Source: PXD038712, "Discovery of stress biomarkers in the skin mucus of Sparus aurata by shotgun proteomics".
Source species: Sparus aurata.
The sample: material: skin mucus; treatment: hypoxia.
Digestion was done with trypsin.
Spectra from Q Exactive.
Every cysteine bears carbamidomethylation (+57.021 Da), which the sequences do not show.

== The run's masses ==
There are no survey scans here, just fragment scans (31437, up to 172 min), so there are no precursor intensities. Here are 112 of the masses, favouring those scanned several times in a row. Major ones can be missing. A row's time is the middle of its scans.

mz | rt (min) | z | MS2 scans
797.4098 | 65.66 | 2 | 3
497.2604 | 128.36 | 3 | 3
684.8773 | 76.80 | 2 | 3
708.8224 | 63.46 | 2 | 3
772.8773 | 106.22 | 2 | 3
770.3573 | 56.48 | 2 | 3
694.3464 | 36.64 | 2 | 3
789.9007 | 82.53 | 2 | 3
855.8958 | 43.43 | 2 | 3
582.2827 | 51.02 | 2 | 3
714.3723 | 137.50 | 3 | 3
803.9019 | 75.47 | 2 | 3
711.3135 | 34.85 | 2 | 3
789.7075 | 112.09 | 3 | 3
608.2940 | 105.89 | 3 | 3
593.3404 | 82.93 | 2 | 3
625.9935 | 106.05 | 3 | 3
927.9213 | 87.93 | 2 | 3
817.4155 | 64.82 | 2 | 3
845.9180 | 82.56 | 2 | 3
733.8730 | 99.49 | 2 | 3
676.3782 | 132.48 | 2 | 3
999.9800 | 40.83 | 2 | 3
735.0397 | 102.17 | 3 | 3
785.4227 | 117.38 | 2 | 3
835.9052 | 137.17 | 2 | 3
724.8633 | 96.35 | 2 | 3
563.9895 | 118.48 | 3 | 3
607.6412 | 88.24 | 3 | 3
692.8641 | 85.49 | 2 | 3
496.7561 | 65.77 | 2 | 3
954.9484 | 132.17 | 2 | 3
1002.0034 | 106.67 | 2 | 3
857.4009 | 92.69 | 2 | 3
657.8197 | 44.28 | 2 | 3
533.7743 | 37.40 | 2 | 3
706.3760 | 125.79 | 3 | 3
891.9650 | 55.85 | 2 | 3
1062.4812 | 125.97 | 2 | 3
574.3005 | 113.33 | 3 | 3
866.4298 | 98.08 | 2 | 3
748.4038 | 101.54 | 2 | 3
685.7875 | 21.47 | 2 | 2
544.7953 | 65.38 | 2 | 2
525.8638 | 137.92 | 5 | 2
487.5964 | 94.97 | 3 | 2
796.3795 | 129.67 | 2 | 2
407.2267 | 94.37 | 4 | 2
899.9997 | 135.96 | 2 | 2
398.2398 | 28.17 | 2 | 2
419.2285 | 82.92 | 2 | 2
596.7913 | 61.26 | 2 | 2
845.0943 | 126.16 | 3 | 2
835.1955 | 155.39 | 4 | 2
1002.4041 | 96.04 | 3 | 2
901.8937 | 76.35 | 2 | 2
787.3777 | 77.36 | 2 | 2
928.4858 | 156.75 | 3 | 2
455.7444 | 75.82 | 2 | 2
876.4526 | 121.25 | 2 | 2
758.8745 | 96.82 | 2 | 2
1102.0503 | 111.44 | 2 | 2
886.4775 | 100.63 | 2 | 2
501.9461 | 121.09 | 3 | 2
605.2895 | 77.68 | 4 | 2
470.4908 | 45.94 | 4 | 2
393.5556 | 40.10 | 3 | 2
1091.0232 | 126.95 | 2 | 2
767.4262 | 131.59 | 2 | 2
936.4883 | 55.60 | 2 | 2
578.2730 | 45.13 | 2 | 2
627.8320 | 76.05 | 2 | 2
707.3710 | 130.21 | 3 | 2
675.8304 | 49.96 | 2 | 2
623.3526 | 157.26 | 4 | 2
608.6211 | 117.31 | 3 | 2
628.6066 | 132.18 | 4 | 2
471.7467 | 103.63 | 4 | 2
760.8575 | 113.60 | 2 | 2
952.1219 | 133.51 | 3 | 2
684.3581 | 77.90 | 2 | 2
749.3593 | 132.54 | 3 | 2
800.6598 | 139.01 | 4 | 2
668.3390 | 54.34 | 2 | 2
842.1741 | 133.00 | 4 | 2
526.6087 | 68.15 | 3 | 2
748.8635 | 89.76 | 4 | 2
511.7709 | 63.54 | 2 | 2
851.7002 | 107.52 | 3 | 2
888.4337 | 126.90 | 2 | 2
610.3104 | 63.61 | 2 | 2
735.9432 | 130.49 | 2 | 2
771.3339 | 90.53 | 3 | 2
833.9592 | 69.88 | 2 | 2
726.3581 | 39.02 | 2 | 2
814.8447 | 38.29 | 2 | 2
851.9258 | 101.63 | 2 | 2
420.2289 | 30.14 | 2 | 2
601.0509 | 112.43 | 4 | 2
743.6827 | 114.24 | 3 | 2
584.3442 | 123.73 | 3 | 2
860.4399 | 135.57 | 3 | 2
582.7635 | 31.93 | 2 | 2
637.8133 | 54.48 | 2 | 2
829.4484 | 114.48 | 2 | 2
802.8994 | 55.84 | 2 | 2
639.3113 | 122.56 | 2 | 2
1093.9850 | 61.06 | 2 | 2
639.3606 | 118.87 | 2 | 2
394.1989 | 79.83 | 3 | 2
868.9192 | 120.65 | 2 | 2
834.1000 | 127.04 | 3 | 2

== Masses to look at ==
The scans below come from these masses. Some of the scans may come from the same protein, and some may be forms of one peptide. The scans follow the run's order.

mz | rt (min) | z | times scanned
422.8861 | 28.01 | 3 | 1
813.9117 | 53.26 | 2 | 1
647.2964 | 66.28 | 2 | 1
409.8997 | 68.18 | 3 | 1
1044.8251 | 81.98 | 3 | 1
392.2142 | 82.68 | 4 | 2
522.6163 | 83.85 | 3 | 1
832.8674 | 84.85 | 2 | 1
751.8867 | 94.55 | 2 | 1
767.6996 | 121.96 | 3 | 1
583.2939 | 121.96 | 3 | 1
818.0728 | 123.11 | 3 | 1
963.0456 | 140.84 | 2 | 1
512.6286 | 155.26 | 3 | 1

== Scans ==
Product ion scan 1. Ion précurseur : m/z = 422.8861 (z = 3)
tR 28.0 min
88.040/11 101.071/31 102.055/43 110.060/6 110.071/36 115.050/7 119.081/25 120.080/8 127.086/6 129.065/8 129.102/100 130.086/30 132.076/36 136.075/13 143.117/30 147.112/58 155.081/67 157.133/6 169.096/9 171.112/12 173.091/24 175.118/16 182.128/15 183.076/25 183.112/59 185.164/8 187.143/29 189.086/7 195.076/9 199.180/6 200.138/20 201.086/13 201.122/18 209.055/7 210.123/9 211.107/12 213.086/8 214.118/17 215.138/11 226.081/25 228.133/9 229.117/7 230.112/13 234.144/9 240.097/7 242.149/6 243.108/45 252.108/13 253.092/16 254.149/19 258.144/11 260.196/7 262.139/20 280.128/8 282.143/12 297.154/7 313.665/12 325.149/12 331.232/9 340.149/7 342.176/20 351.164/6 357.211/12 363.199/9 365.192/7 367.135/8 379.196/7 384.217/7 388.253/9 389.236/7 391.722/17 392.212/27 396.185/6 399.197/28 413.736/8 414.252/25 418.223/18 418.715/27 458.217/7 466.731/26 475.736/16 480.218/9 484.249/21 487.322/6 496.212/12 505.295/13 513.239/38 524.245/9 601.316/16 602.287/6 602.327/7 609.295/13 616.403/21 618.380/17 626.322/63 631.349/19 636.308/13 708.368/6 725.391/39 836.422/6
Top hit: EAVNQVLNHDK
Assignment confidence: 0.99
From: Receptor expression-enhancing protein (zgc:101744, A0A671VCX6)
Fragment annotation: 129.102 is y1-H2O, 626.322 is y5, 147.112 is y1, 102.055 is a1, 725.391 is y6, 513.239 is y4, 110.071 is immonium H, 101.071 is immonium Q, 130.086 is y1-NH3, 399.197 is y3, 418.715 is y7-NH3++, 183.076 is b2-H2O, 173.091 is a2, 484.249 is y8++, 342.176 is VNQ internal, 262.139 is y2, 418.223 is y7-H2O++, 475.736 is y8-NH3++, 201.086 is b2, 609.295 is y5-NH3, 282.143 is b3-H2O, 496.212 is y4-NH3, 313.665 is y5++, 88.040 is immonium D, 480.218 is LNHD internal, 524.245 is b5-H2O, 363.199 is y6++, 367.135 is NHD internal, 365.192 is LNH internal, 836.422 is y7-NH3, 396.185 is b4-H2O, 708.368 is y6-NH3

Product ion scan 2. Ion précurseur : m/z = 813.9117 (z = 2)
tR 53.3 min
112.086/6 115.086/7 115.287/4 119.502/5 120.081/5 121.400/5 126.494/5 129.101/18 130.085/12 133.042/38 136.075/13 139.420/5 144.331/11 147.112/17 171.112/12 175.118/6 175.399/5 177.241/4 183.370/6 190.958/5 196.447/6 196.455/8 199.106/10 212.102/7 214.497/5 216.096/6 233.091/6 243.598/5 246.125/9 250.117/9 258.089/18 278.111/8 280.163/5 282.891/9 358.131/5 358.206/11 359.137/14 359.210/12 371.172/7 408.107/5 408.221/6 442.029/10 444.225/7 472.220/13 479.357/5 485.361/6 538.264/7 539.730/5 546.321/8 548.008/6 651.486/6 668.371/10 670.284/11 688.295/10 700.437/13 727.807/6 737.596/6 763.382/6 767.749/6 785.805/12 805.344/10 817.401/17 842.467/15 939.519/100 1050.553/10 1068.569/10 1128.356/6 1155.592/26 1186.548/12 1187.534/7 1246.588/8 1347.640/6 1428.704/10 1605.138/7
Top hit: TPCLSEPPAQGQLTK
Assignment confidence: 0.99
From: Uncharacterized LOC115592155 (LOC115592155, A0A671VDG3)
Fragment annotation: 939.519 is y9, 133.042 is immonium C(cam), 1155.592 is y11, 129.101 is y1-H2O, 147.112 is y1, 842.467 is y8, 359.137 is b3, 472.220 is b4, 171.112 is a2, 130.085 is y1-NH3, 670.284 is b6-H2O, 1428.704 is y13, 1050.553 is y10-H2O, 1068.569 is y10, 199.106 is b2, 688.295 is b6, 546.321 is y5, 444.225 is a4, 371.172 is PCL internal, 763.382 is y14++

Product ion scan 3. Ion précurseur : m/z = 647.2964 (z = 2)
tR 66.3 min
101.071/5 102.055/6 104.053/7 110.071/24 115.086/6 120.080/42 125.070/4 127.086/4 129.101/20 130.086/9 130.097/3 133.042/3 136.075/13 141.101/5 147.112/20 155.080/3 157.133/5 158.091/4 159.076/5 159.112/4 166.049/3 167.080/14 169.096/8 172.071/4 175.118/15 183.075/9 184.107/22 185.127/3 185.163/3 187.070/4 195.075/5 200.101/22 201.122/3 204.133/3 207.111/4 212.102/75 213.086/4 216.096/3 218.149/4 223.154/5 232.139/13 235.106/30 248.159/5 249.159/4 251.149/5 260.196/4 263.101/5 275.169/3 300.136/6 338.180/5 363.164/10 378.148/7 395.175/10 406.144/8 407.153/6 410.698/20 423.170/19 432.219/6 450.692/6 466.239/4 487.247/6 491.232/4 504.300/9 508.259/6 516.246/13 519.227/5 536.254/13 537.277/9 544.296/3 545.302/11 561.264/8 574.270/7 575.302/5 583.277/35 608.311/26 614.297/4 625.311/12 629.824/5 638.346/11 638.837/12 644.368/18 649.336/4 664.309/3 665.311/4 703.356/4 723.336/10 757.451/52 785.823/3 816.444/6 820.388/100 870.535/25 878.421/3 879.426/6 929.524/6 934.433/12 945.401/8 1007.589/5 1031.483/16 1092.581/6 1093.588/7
Top hit: DFPNPDAAQYR
Assignment confidence: 0.99
From: Nucleoporin 205 (NUP205, A0A671U7X7)
Fragment annotation: 820.388 is y7, 120.080 is immonium F, 235.106 is a2, 608.311 is y5, 410.698 is y7++, 1031.483 is y9, 175.118 is y1, 516.246 is y9++, 136.075 is immonium Y, 934.433 is y8, 723.336 is y6, 363.164 is AQY internal, 537.277 is y4, 101.071 is immonium Q, 263.101 is b2, 338.180 is y2, 466.239 is y3, 158.091 is y1-NH3
Looks chimeric with: NGNHIIVLAEGR, 2+, precursor 646.86. Ions: 172.071 is b2, 232.139 is y2, 423.170 is b4, 432.219 is y4, 536.254 is b5, 545.302 is y5, 644.368 is y6, 649.336 is b6, 757.451 is y7, 870.535 is y8, 1007.589 is y9

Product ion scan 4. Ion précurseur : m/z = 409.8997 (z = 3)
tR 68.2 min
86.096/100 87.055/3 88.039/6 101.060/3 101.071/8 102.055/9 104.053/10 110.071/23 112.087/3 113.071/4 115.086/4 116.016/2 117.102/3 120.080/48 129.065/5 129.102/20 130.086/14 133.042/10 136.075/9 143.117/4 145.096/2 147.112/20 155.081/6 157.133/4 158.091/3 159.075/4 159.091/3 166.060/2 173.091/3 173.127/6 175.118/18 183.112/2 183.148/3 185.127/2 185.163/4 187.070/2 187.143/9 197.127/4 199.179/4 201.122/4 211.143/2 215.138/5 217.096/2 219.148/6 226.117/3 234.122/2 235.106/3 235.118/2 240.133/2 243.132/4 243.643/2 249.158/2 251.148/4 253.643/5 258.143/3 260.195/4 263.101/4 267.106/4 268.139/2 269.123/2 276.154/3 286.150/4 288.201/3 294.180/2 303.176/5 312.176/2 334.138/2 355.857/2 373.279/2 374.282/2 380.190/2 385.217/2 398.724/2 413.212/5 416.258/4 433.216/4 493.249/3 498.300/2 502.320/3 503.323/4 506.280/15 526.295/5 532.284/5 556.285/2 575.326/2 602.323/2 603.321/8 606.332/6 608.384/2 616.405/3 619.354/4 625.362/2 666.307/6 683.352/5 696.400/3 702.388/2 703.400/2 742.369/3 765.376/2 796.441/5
Top hit: ERFVAVLHEK
Assignment confidence: 0.99
From: Receptor expression-enhancing protein (zgc:101744, A0A671VCX6)
Fragment annotation: 86.096 is immonium L/I, 120.080 is immonium F, 110.071 is immonium H, 129.102 is y1-H2O, 147.112 is y1, 130.086 is y1-NH3, 102.055 is a1, 603.321 is b5, 413.212 is y3, 532.284 is b4, 526.295 is y4, 433.216 is b3, 251.148 is LH internal, 267.106 is HE internal, 286.150 is b2, 696.400 is y6, 276.154 is y2, 112.087 is immonium R-NH3, 258.143 is y2-H2O, 268.139 is b2-H2O, 625.362 is y5, 702.388 is b6, 269.123 is b2-NH3, 380.190 is LHE internal, 575.326 is a5

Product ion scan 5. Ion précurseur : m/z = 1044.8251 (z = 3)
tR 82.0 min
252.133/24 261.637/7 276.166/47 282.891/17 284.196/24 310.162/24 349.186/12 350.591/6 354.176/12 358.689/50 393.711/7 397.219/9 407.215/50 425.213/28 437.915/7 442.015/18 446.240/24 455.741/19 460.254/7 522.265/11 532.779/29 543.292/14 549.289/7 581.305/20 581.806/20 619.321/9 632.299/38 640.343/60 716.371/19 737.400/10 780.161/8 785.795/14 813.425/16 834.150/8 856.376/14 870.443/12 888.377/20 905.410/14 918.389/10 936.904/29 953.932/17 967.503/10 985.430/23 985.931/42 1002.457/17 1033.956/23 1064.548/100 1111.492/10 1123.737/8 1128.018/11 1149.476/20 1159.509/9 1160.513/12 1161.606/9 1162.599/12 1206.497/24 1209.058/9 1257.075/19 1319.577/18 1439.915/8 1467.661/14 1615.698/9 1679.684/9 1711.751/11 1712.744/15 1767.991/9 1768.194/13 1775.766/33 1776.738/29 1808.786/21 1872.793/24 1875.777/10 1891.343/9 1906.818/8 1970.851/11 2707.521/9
Top hit: none found

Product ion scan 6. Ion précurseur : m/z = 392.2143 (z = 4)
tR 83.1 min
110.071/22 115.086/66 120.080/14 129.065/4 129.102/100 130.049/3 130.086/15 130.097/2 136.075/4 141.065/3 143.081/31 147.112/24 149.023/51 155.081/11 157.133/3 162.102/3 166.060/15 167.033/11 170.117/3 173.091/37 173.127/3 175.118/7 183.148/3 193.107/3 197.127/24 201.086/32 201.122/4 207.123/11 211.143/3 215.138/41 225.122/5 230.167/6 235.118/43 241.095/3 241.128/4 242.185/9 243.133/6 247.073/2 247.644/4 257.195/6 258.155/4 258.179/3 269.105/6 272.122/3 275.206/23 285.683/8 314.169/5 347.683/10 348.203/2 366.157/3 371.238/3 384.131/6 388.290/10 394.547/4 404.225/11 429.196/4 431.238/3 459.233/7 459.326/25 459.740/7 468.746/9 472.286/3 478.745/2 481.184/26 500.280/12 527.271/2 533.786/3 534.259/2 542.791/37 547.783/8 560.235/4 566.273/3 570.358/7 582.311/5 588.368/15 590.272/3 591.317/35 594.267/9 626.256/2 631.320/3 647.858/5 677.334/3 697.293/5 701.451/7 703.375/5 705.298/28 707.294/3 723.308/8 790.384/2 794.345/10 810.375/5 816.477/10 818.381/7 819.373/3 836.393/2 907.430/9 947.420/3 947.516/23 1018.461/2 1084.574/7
Top hit: AAELPHMDIEALKK
Assignment confidence: 0.99
From: Ribosomal protein (RPL10A, A0A671YH18)
Fragment annotation: 129.102 is y1-H2O, 115.086 is a2, 542.791 is y9++, 591.317 is y10++, 143.081 is b2, 481.184 is PHMD internal, 459.326 is y4, 147.112 is y1, 275.206 is y2, 947.516 is y8, 110.071 is immonium H, 588.368 is y5, 130.086 is y1-NH3, 816.477 is y7, 388.290 is y3, 594.267 is PHMDI internal, 285.683 is y5-H2O++, 723.308 is PHMDIE internal, 701.451 is y6, 1084.574 is y9, 570.358 is y5-H2O, 384.131 is HMD internal, 230.167 is y4++, 257.195 is y2-H2O, 647.858 is y11++, 314.169 is AEL internal, 703.375 is y12-H2O++, 582.311 is y10-H2O++, 394.547 is y10+++, 429.196 is DIEA internal, 366.157 is PHM internal, 533.786 is y9-H2O++, 272.122 is b3, 258.179 is y2-NH3, 348.203 is LPH internal

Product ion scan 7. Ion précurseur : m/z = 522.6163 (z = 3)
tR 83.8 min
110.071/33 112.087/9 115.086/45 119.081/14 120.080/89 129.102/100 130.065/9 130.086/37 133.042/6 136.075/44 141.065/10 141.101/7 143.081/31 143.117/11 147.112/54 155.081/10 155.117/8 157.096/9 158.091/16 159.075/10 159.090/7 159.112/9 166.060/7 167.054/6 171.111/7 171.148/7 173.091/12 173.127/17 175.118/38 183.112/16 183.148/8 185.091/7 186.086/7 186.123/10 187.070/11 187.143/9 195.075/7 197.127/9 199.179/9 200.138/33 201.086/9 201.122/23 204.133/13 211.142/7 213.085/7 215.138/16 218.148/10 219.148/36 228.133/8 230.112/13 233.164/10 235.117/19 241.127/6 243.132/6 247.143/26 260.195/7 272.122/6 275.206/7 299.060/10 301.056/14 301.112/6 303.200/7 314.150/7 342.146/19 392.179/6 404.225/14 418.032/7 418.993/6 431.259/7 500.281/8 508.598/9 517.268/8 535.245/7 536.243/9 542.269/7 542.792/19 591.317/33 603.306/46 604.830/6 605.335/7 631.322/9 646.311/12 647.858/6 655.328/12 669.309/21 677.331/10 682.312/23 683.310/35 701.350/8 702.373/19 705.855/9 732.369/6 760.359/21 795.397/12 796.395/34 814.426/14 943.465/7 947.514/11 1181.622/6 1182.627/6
The same neutral mass as scan 6, at another charge. Recurring here: scan 6's b2, b3, y1, y2, y8, y9++, y10++ and y11++.
Top hit: AAELPHMDIEALKK
Assignment confidence: 0.99
From: Ribosomal protein (RPL10A, A0A671YH18)
Fragment annotation: 129.102 is y1-H2O, 147.112 is y1, 115.086 is a2, 130.086 is y1-NH3, 110.071 is immonium H, 591.317 is y10++, 143.081 is b2, 542.792 is y9++, 646.311 is b12++, 947.514 is y8, 275.206 is y2, 1182.627 is y10 isotope, 1181.622 is y10, 272.122 is b3, 647.858 is y11++

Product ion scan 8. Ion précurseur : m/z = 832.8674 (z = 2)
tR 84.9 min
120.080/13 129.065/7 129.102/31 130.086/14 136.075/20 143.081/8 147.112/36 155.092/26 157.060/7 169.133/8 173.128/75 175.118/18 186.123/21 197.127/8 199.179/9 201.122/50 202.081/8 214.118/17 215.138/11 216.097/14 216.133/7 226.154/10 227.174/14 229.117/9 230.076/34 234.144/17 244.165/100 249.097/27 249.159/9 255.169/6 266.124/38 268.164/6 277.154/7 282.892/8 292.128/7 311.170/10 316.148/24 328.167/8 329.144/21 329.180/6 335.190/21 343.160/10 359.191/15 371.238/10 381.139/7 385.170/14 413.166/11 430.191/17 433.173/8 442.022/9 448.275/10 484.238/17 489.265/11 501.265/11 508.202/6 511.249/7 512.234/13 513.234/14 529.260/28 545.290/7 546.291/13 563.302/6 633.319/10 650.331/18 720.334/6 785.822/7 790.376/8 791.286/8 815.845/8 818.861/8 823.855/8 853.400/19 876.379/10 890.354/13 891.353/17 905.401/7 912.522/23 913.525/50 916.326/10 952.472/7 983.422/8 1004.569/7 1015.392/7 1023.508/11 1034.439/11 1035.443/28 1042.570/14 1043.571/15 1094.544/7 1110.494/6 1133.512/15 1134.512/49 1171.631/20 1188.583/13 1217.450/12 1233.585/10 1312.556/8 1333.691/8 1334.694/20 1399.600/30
Top hit: HQSAMDDMVSDITSK
Assignment confidence: 0.99
From: Receptor expression-enhancing protein (zgc:101744, A0A671VCX6)
Fragment annotation: 266.124 is b2, 147.112 is y1, 129.102 is y1-H2O, 1399.600 is y13, 249.097 is b2-NH3, 335.190 is y3, 650.331 is y6, 234.144 is y2, 130.086 is y1-NH3, 1217.450 is b11, 916.326 is b8, 448.275 is y4, 823.855 is p-H2O++, 1015.392 is b9, 545.290 is y5-H2O, 216.133 is y2-H2O, 508.202 is b9++, 1110.494 is y10, 563.302 is y5
Looks chimeric with: SLDNVVEDNMSVDPK, 2+, precursor 831.39. Ions: 201.122 is b2, 244.165 is y2, 316.148 is b3, 359.191 is y3, 430.191 is b4, 529.260 is b5, 790.376 is y7, 905.401 is y8, 1034.439 is y9, 1133.512 is y10

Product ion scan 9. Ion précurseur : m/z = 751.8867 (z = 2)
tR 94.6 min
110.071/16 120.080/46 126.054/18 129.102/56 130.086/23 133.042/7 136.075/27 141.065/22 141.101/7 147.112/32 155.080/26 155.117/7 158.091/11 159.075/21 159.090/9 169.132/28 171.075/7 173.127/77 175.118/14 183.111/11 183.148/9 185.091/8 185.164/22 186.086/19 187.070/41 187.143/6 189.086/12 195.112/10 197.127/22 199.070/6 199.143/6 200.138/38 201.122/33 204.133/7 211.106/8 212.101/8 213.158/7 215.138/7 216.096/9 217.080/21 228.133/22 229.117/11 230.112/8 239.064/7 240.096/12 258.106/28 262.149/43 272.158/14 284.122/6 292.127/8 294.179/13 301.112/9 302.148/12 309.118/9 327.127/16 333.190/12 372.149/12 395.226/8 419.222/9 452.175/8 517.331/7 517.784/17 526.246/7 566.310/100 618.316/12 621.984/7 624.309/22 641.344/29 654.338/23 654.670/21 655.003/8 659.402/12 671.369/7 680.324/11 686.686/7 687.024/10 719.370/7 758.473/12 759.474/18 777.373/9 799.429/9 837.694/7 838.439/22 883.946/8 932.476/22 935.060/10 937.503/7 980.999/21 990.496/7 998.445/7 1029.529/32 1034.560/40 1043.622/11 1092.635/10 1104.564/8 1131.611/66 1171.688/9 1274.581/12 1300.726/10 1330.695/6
Top hit: ADANPPVTIYQWK
Assignment confidence: 0.99
From: Nectin cell adhesion molecule 1 (NECTIN1, A0A671XPF7)
Fragment annotation: 566.310 is y9++, 1131.611 is y9, 129.102 is y1-H2O, 187.070 is b2, 1034.560 is y8, 147.112 is y1, 258.106 is b3, 136.075 is immonium Y, 130.086 is y1-NH3, 838.439 is y6, 624.309 is y4, 159.075 is a2, 517.784 is y8++, 294.179 is PPV internal, 240.096 is b3-H2O, 333.190 is y2, 372.149 is b4, 301.112 is DAN internal, 159.090 is immonium W, 230.112 is a3, 395.226 is PPVT internal, 452.175 is b5-NH3, 671.369 is PPVTIY internal, 937.503 is y7

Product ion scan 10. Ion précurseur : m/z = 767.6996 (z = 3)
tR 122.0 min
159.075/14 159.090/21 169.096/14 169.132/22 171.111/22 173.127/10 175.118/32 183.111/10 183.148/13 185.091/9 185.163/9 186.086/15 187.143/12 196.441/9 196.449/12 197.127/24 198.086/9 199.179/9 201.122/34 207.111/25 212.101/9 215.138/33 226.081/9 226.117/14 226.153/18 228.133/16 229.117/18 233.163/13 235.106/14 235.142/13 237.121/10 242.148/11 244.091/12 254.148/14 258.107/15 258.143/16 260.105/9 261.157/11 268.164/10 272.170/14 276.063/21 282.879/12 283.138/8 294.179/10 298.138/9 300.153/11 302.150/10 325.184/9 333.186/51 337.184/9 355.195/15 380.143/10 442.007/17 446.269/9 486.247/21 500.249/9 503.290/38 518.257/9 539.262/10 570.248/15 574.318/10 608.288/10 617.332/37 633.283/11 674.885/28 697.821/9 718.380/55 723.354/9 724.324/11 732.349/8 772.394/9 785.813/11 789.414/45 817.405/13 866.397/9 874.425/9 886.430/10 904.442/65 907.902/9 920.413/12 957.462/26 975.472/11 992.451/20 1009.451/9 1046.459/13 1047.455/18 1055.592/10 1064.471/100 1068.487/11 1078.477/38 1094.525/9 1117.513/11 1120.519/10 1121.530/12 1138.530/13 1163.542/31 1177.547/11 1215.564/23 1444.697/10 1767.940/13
Top hit: GPVTYDLAGTYVCDATNGIGTR
Assignment confidence: 0.99
From: Nectin cell adhesion molecule 1 (NECTIN1, A0A671XPF7)
Fragment annotation: 1064.471 is y10, 904.442 is y9, 718.380 is y7, 333.186 is y3, 789.414 is y8, 503.290 is y5, 617.332 is y6, 201.122 is VT internal, 175.118 is y1, 1163.542 is y11, 957.462 is b10-H2O, 197.127 is PV internal, 169.132 is PV-CO internal, 171.111 is GI internal, 276.063 is CD internal, 229.117 is DL internal, 226.153 is a3, 1047.455 is y10-NH3, 228.133 is GIG internal, 355.195 is b4, 159.075 is GT internal, 254.148 is b3, 1138.530 is b11, 817.405 is b8, 1046.459 is y10-H2O, 1121.530 is b11-H2O isotope, 242.148 is LAG internal, 975.472 is b10, 633.283 is b6, 300.153 is DLA internal, 173.127 is VT-CO internal, 183.111 is VT-H2O internal, 380.143 is TYD internal, 1120.519 is b11-H2O, 886.430 is y9-H2O, 446.269 is y4, 500.249 is b5-H2O, 874.425 is b9, 772.394 is y8-NH3, 337.184 is b4-H2O, 260.105 is VC internal, 518.257 is b5

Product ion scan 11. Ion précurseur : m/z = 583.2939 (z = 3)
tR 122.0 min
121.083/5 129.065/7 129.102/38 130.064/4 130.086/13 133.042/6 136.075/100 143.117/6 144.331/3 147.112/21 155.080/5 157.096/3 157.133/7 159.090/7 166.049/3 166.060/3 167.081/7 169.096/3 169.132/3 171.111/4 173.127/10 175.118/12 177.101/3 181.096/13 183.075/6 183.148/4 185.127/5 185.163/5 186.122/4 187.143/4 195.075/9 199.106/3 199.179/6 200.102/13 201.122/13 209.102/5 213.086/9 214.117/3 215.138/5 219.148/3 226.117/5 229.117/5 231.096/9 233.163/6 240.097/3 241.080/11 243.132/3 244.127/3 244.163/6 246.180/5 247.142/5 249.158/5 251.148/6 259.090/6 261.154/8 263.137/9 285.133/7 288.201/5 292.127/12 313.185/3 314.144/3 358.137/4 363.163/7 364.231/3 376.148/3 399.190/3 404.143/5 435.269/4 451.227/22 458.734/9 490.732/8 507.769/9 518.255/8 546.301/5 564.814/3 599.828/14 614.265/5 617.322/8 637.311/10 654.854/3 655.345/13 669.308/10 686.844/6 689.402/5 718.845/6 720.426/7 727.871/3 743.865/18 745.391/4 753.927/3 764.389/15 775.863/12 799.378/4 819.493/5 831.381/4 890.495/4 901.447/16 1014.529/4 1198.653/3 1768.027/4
Top hit: EEYQALIHFVEQNK
Assignment confidence: 0.99
From: Ubiquitin-fold modifier-conjugating enzyme 1 (UFC1, A0A671VRQ1)
Fragment annotation: 136.075 is immonium Y, 129.102 is y1-H2O, 451.227 is y7++, 147.112 is y1, 901.447 is y7, 764.389 is y6, 599.828 is y10++, 655.345 is y11-NH3++, 130.086 is y1-NH3, 241.080 is b2-H2O, 231.096 is a2, 507.769 is y8++, 617.322 is y5, 261.154 is y2, 518.255 is y4, 363.163 is YQA internal, 259.090 is b2, 404.143 is b3-H2O, 1014.529 is y8, 435.269 is ALIH internal, 745.391 is y12++, 313.185 is QAL internal, 1198.653 is y10, 244.127 is y2-NH3, 654.854 is y11-H2O++, 364.231 is LIH internal

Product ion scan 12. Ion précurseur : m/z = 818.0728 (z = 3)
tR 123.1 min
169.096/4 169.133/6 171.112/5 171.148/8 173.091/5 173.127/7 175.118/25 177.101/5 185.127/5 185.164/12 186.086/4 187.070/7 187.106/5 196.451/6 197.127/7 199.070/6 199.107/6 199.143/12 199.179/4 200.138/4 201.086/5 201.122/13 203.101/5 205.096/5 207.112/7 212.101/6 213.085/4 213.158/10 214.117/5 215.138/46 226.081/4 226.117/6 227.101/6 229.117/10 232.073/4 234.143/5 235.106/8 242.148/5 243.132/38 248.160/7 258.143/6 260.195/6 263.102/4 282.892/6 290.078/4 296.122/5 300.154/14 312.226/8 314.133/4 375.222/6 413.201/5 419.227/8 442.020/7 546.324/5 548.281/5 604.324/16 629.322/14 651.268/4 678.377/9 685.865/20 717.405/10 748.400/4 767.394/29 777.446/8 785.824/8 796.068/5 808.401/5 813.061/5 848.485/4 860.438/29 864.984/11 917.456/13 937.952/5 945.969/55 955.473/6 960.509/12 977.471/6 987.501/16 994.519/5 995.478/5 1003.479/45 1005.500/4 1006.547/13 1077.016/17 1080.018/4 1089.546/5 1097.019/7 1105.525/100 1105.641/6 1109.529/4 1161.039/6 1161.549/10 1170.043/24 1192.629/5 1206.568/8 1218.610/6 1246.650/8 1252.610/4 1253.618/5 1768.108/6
Top hit: IEGFDGNWYLNRPNVQLTCR
Assignment confidence: 0.90
From: Nectin cell adhesion molecule 1 (NECTIN1, A0A671XPF7)
Fragment annotation: 1105.525 is y18++, 945.969 is y15++, 215.138 is a2, 1003.479 is y16++, 243.132 is b2, 860.438 is y13++, 767.394 is y12++, 175.118 is y1, 1170.043 is y19++, 685.865 is y11++, 1077.016 is y17++, 987.501 is y8, 300.154 is b3, 629.322 is y10++, 917.456 is y14++, 1161.549 is y19-H2O++ isotope, 235.106 is FD-CO internal, 1097.019 is y18-NH3++, 187.070 is EG internal, 212.101 is PN internal, 1161.039 is y19-H2O++, 242.148 is QL internal, 177.101 is GF-CO internal, 205.096 is GF internal, 214.117 is NV internal, 263.102 is FD internal

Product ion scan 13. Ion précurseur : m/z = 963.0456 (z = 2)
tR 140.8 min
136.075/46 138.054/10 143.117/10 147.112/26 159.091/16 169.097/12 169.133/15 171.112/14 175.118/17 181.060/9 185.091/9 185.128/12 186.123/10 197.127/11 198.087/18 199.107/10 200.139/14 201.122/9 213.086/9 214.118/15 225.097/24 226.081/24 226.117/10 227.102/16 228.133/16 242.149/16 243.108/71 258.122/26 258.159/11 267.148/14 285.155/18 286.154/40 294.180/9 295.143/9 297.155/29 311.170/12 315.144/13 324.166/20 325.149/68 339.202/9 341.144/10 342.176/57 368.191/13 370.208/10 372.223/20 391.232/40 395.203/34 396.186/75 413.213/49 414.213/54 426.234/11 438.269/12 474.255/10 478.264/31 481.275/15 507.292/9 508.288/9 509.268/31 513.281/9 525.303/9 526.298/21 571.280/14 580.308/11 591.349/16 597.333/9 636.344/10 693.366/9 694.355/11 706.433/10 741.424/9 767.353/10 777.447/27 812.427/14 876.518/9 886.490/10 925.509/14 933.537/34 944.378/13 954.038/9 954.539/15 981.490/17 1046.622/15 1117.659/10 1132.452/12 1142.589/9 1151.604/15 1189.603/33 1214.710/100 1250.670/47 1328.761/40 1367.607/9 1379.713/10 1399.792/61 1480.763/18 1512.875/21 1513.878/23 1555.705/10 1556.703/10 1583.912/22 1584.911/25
Top hit: QNVAIANPALGVSVLSPFK
Assignment confidence: 0.99
From: Nectin cell adhesion molecule 1 (NECTIN1, A0A671XPF7)
Fragment annotation: 1214.710 is y12, 396.186 is b4-NH3, 243.108 is b2, 325.149 is b3-NH3, 1399.792 is y14, 342.176 is b3, 413.213 is b4, 1328.761 is y13, 391.232 is y3, 933.537 is y9, 395.203 is b4-H2O, 478.264 is y4, 509.268 is b5-NH3, 777.447 is y7, 147.112 is y1, 1584.911 is y16 isotope, 225.097 is b2-H2O, 226.081 is b2-NH3, 1513.878 is y15 isotope, 1583.912 is y16, 1512.875 is y15, 526.298 is b5, 324.166 is b3-H2O, 285.155 is NVA internal, 242.149 is ALG internal, 591.349 is y5, 214.118 is NV internal, 1046.622 is y10, 954.539 is p-H2O++ isotope, 171.112 is VA internal, 169.097 is PA internal, 185.128 is AI internal, 438.269 is PALGV internal, 580.308 is b6-NH3, 694.355 is b7-NH3, 143.117 is VA-CO internal, 370.208 is AIAN internal, 186.123 is NV-CO internal, 1117.659 is y11, 201.122 is LS internal, 294.180 is y2, 954.038 is p-H2O++, 693.366 is b7-H2O, 876.518 is y8, 508.288 is b5-H2O, 339.202 is PALG internal, 525.303 is PALGVS internal, 185.091 is SP internal, 597.333 is b6

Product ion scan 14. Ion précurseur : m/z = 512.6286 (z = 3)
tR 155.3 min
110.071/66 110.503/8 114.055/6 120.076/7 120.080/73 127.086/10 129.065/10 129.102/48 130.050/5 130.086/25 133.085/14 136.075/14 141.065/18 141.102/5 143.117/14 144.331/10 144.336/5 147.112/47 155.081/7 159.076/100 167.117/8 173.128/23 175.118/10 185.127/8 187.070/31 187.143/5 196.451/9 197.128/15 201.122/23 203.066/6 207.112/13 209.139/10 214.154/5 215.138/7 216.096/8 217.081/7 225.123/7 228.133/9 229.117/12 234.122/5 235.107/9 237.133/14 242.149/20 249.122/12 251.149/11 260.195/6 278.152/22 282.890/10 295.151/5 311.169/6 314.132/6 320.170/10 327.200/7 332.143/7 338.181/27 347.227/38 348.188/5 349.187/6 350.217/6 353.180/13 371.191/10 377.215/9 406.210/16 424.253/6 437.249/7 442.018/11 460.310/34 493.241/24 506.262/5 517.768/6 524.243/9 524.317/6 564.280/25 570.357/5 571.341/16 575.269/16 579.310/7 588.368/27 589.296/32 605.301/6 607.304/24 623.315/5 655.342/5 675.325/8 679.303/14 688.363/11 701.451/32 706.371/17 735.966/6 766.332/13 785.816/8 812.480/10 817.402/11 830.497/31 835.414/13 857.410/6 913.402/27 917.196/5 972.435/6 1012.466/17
Top hit: KFTETVELQISLK
Assignment confidence: 0.99
From: Ribosomal protein (RPL10A, A0A671YH18)
Fragment annotation: 120.080 is immonium F, 129.102 is y1-H2O, 147.112 is y1, 347.227 is y3, 460.310 is y4, 589.296 is b5-H2O, 701.451 is y6, 830.497 is y7, 588.368 is y5, 130.086 is y1-NH3, 607.304 is b5, 706.371 is b6, 571.341 is y5-NH3, 353.180 is ELQ-H2O internal, 835.414 is b7, 817.402 is b7-H2O, 688.363 is b6-H2O, 371.191 is ELQ internal, 812.480 is y7-H2O, 377.215 is b3, 579.310 is a5, 332.143 is TET internal, 260.195 is y2, 314.132 is TET-H2O internal, 570.357 is y5-H2O, 295.151 is b5-H2O++, 506.262 is b4

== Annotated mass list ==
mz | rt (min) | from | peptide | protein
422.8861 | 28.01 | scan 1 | EAVNQVLNHDK | Receptor expression-enhancing protein (A0A671VCX6)
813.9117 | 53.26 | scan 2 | TPCLSEPPAQGQLTK | Uncharacterized LOC115592155 (A0A671VDG3)
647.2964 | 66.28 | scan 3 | DFPNPDAAQYR | NUP205
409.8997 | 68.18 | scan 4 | ERFVAVLHEK | Receptor expression-enhancing protein (A0A671VCX6)
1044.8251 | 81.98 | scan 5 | unlabelled | -
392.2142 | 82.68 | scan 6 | AAELPHMDIEALKK | RPL10A
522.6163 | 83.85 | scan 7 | AAELPHMDIEALKK | RPL10A
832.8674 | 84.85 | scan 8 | HQSAMDDMVSDITSK | Receptor expression-enhancing protein (A0A671VCX6)
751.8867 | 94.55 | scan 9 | ADANPPVTIYQWK | NECTIN1
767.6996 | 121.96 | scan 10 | GPVTYDLAGTYVCDATNGIGTR | NECTIN1
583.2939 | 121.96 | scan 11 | EEYQALIHFVEQNK | UFC1
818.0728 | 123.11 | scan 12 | IEGFDGNWYLNRPNVQLTCR | NECTIN1
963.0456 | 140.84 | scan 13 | QNVAIANPALGVSVLSPFK | NECTIN1
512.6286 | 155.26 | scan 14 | KFTETVELQISLK | RPL10A

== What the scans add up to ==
- Scans 1, 4 and 8: 3 peptides of Receptor expression-enhancing protein (zgc:101744, A0A671VCX6). These scans cover residues 6-15, 147-161 and 172-182 of its 184 residues.
- Scans 6, 7 and 14: 2 peptides of Ribosomal protein (RPL10A, A0A671YH18). These scans cover residues 26-38 and 78-91 of its 216 residues.
- Scans 9, 10, 12 and 13: 4 peptides of Nectin cell adhesion molecule 1 (NECTIN1, A0A671XPF7). These scans cover residues 67-85, 248-280 and 301-322 of its 496 residues.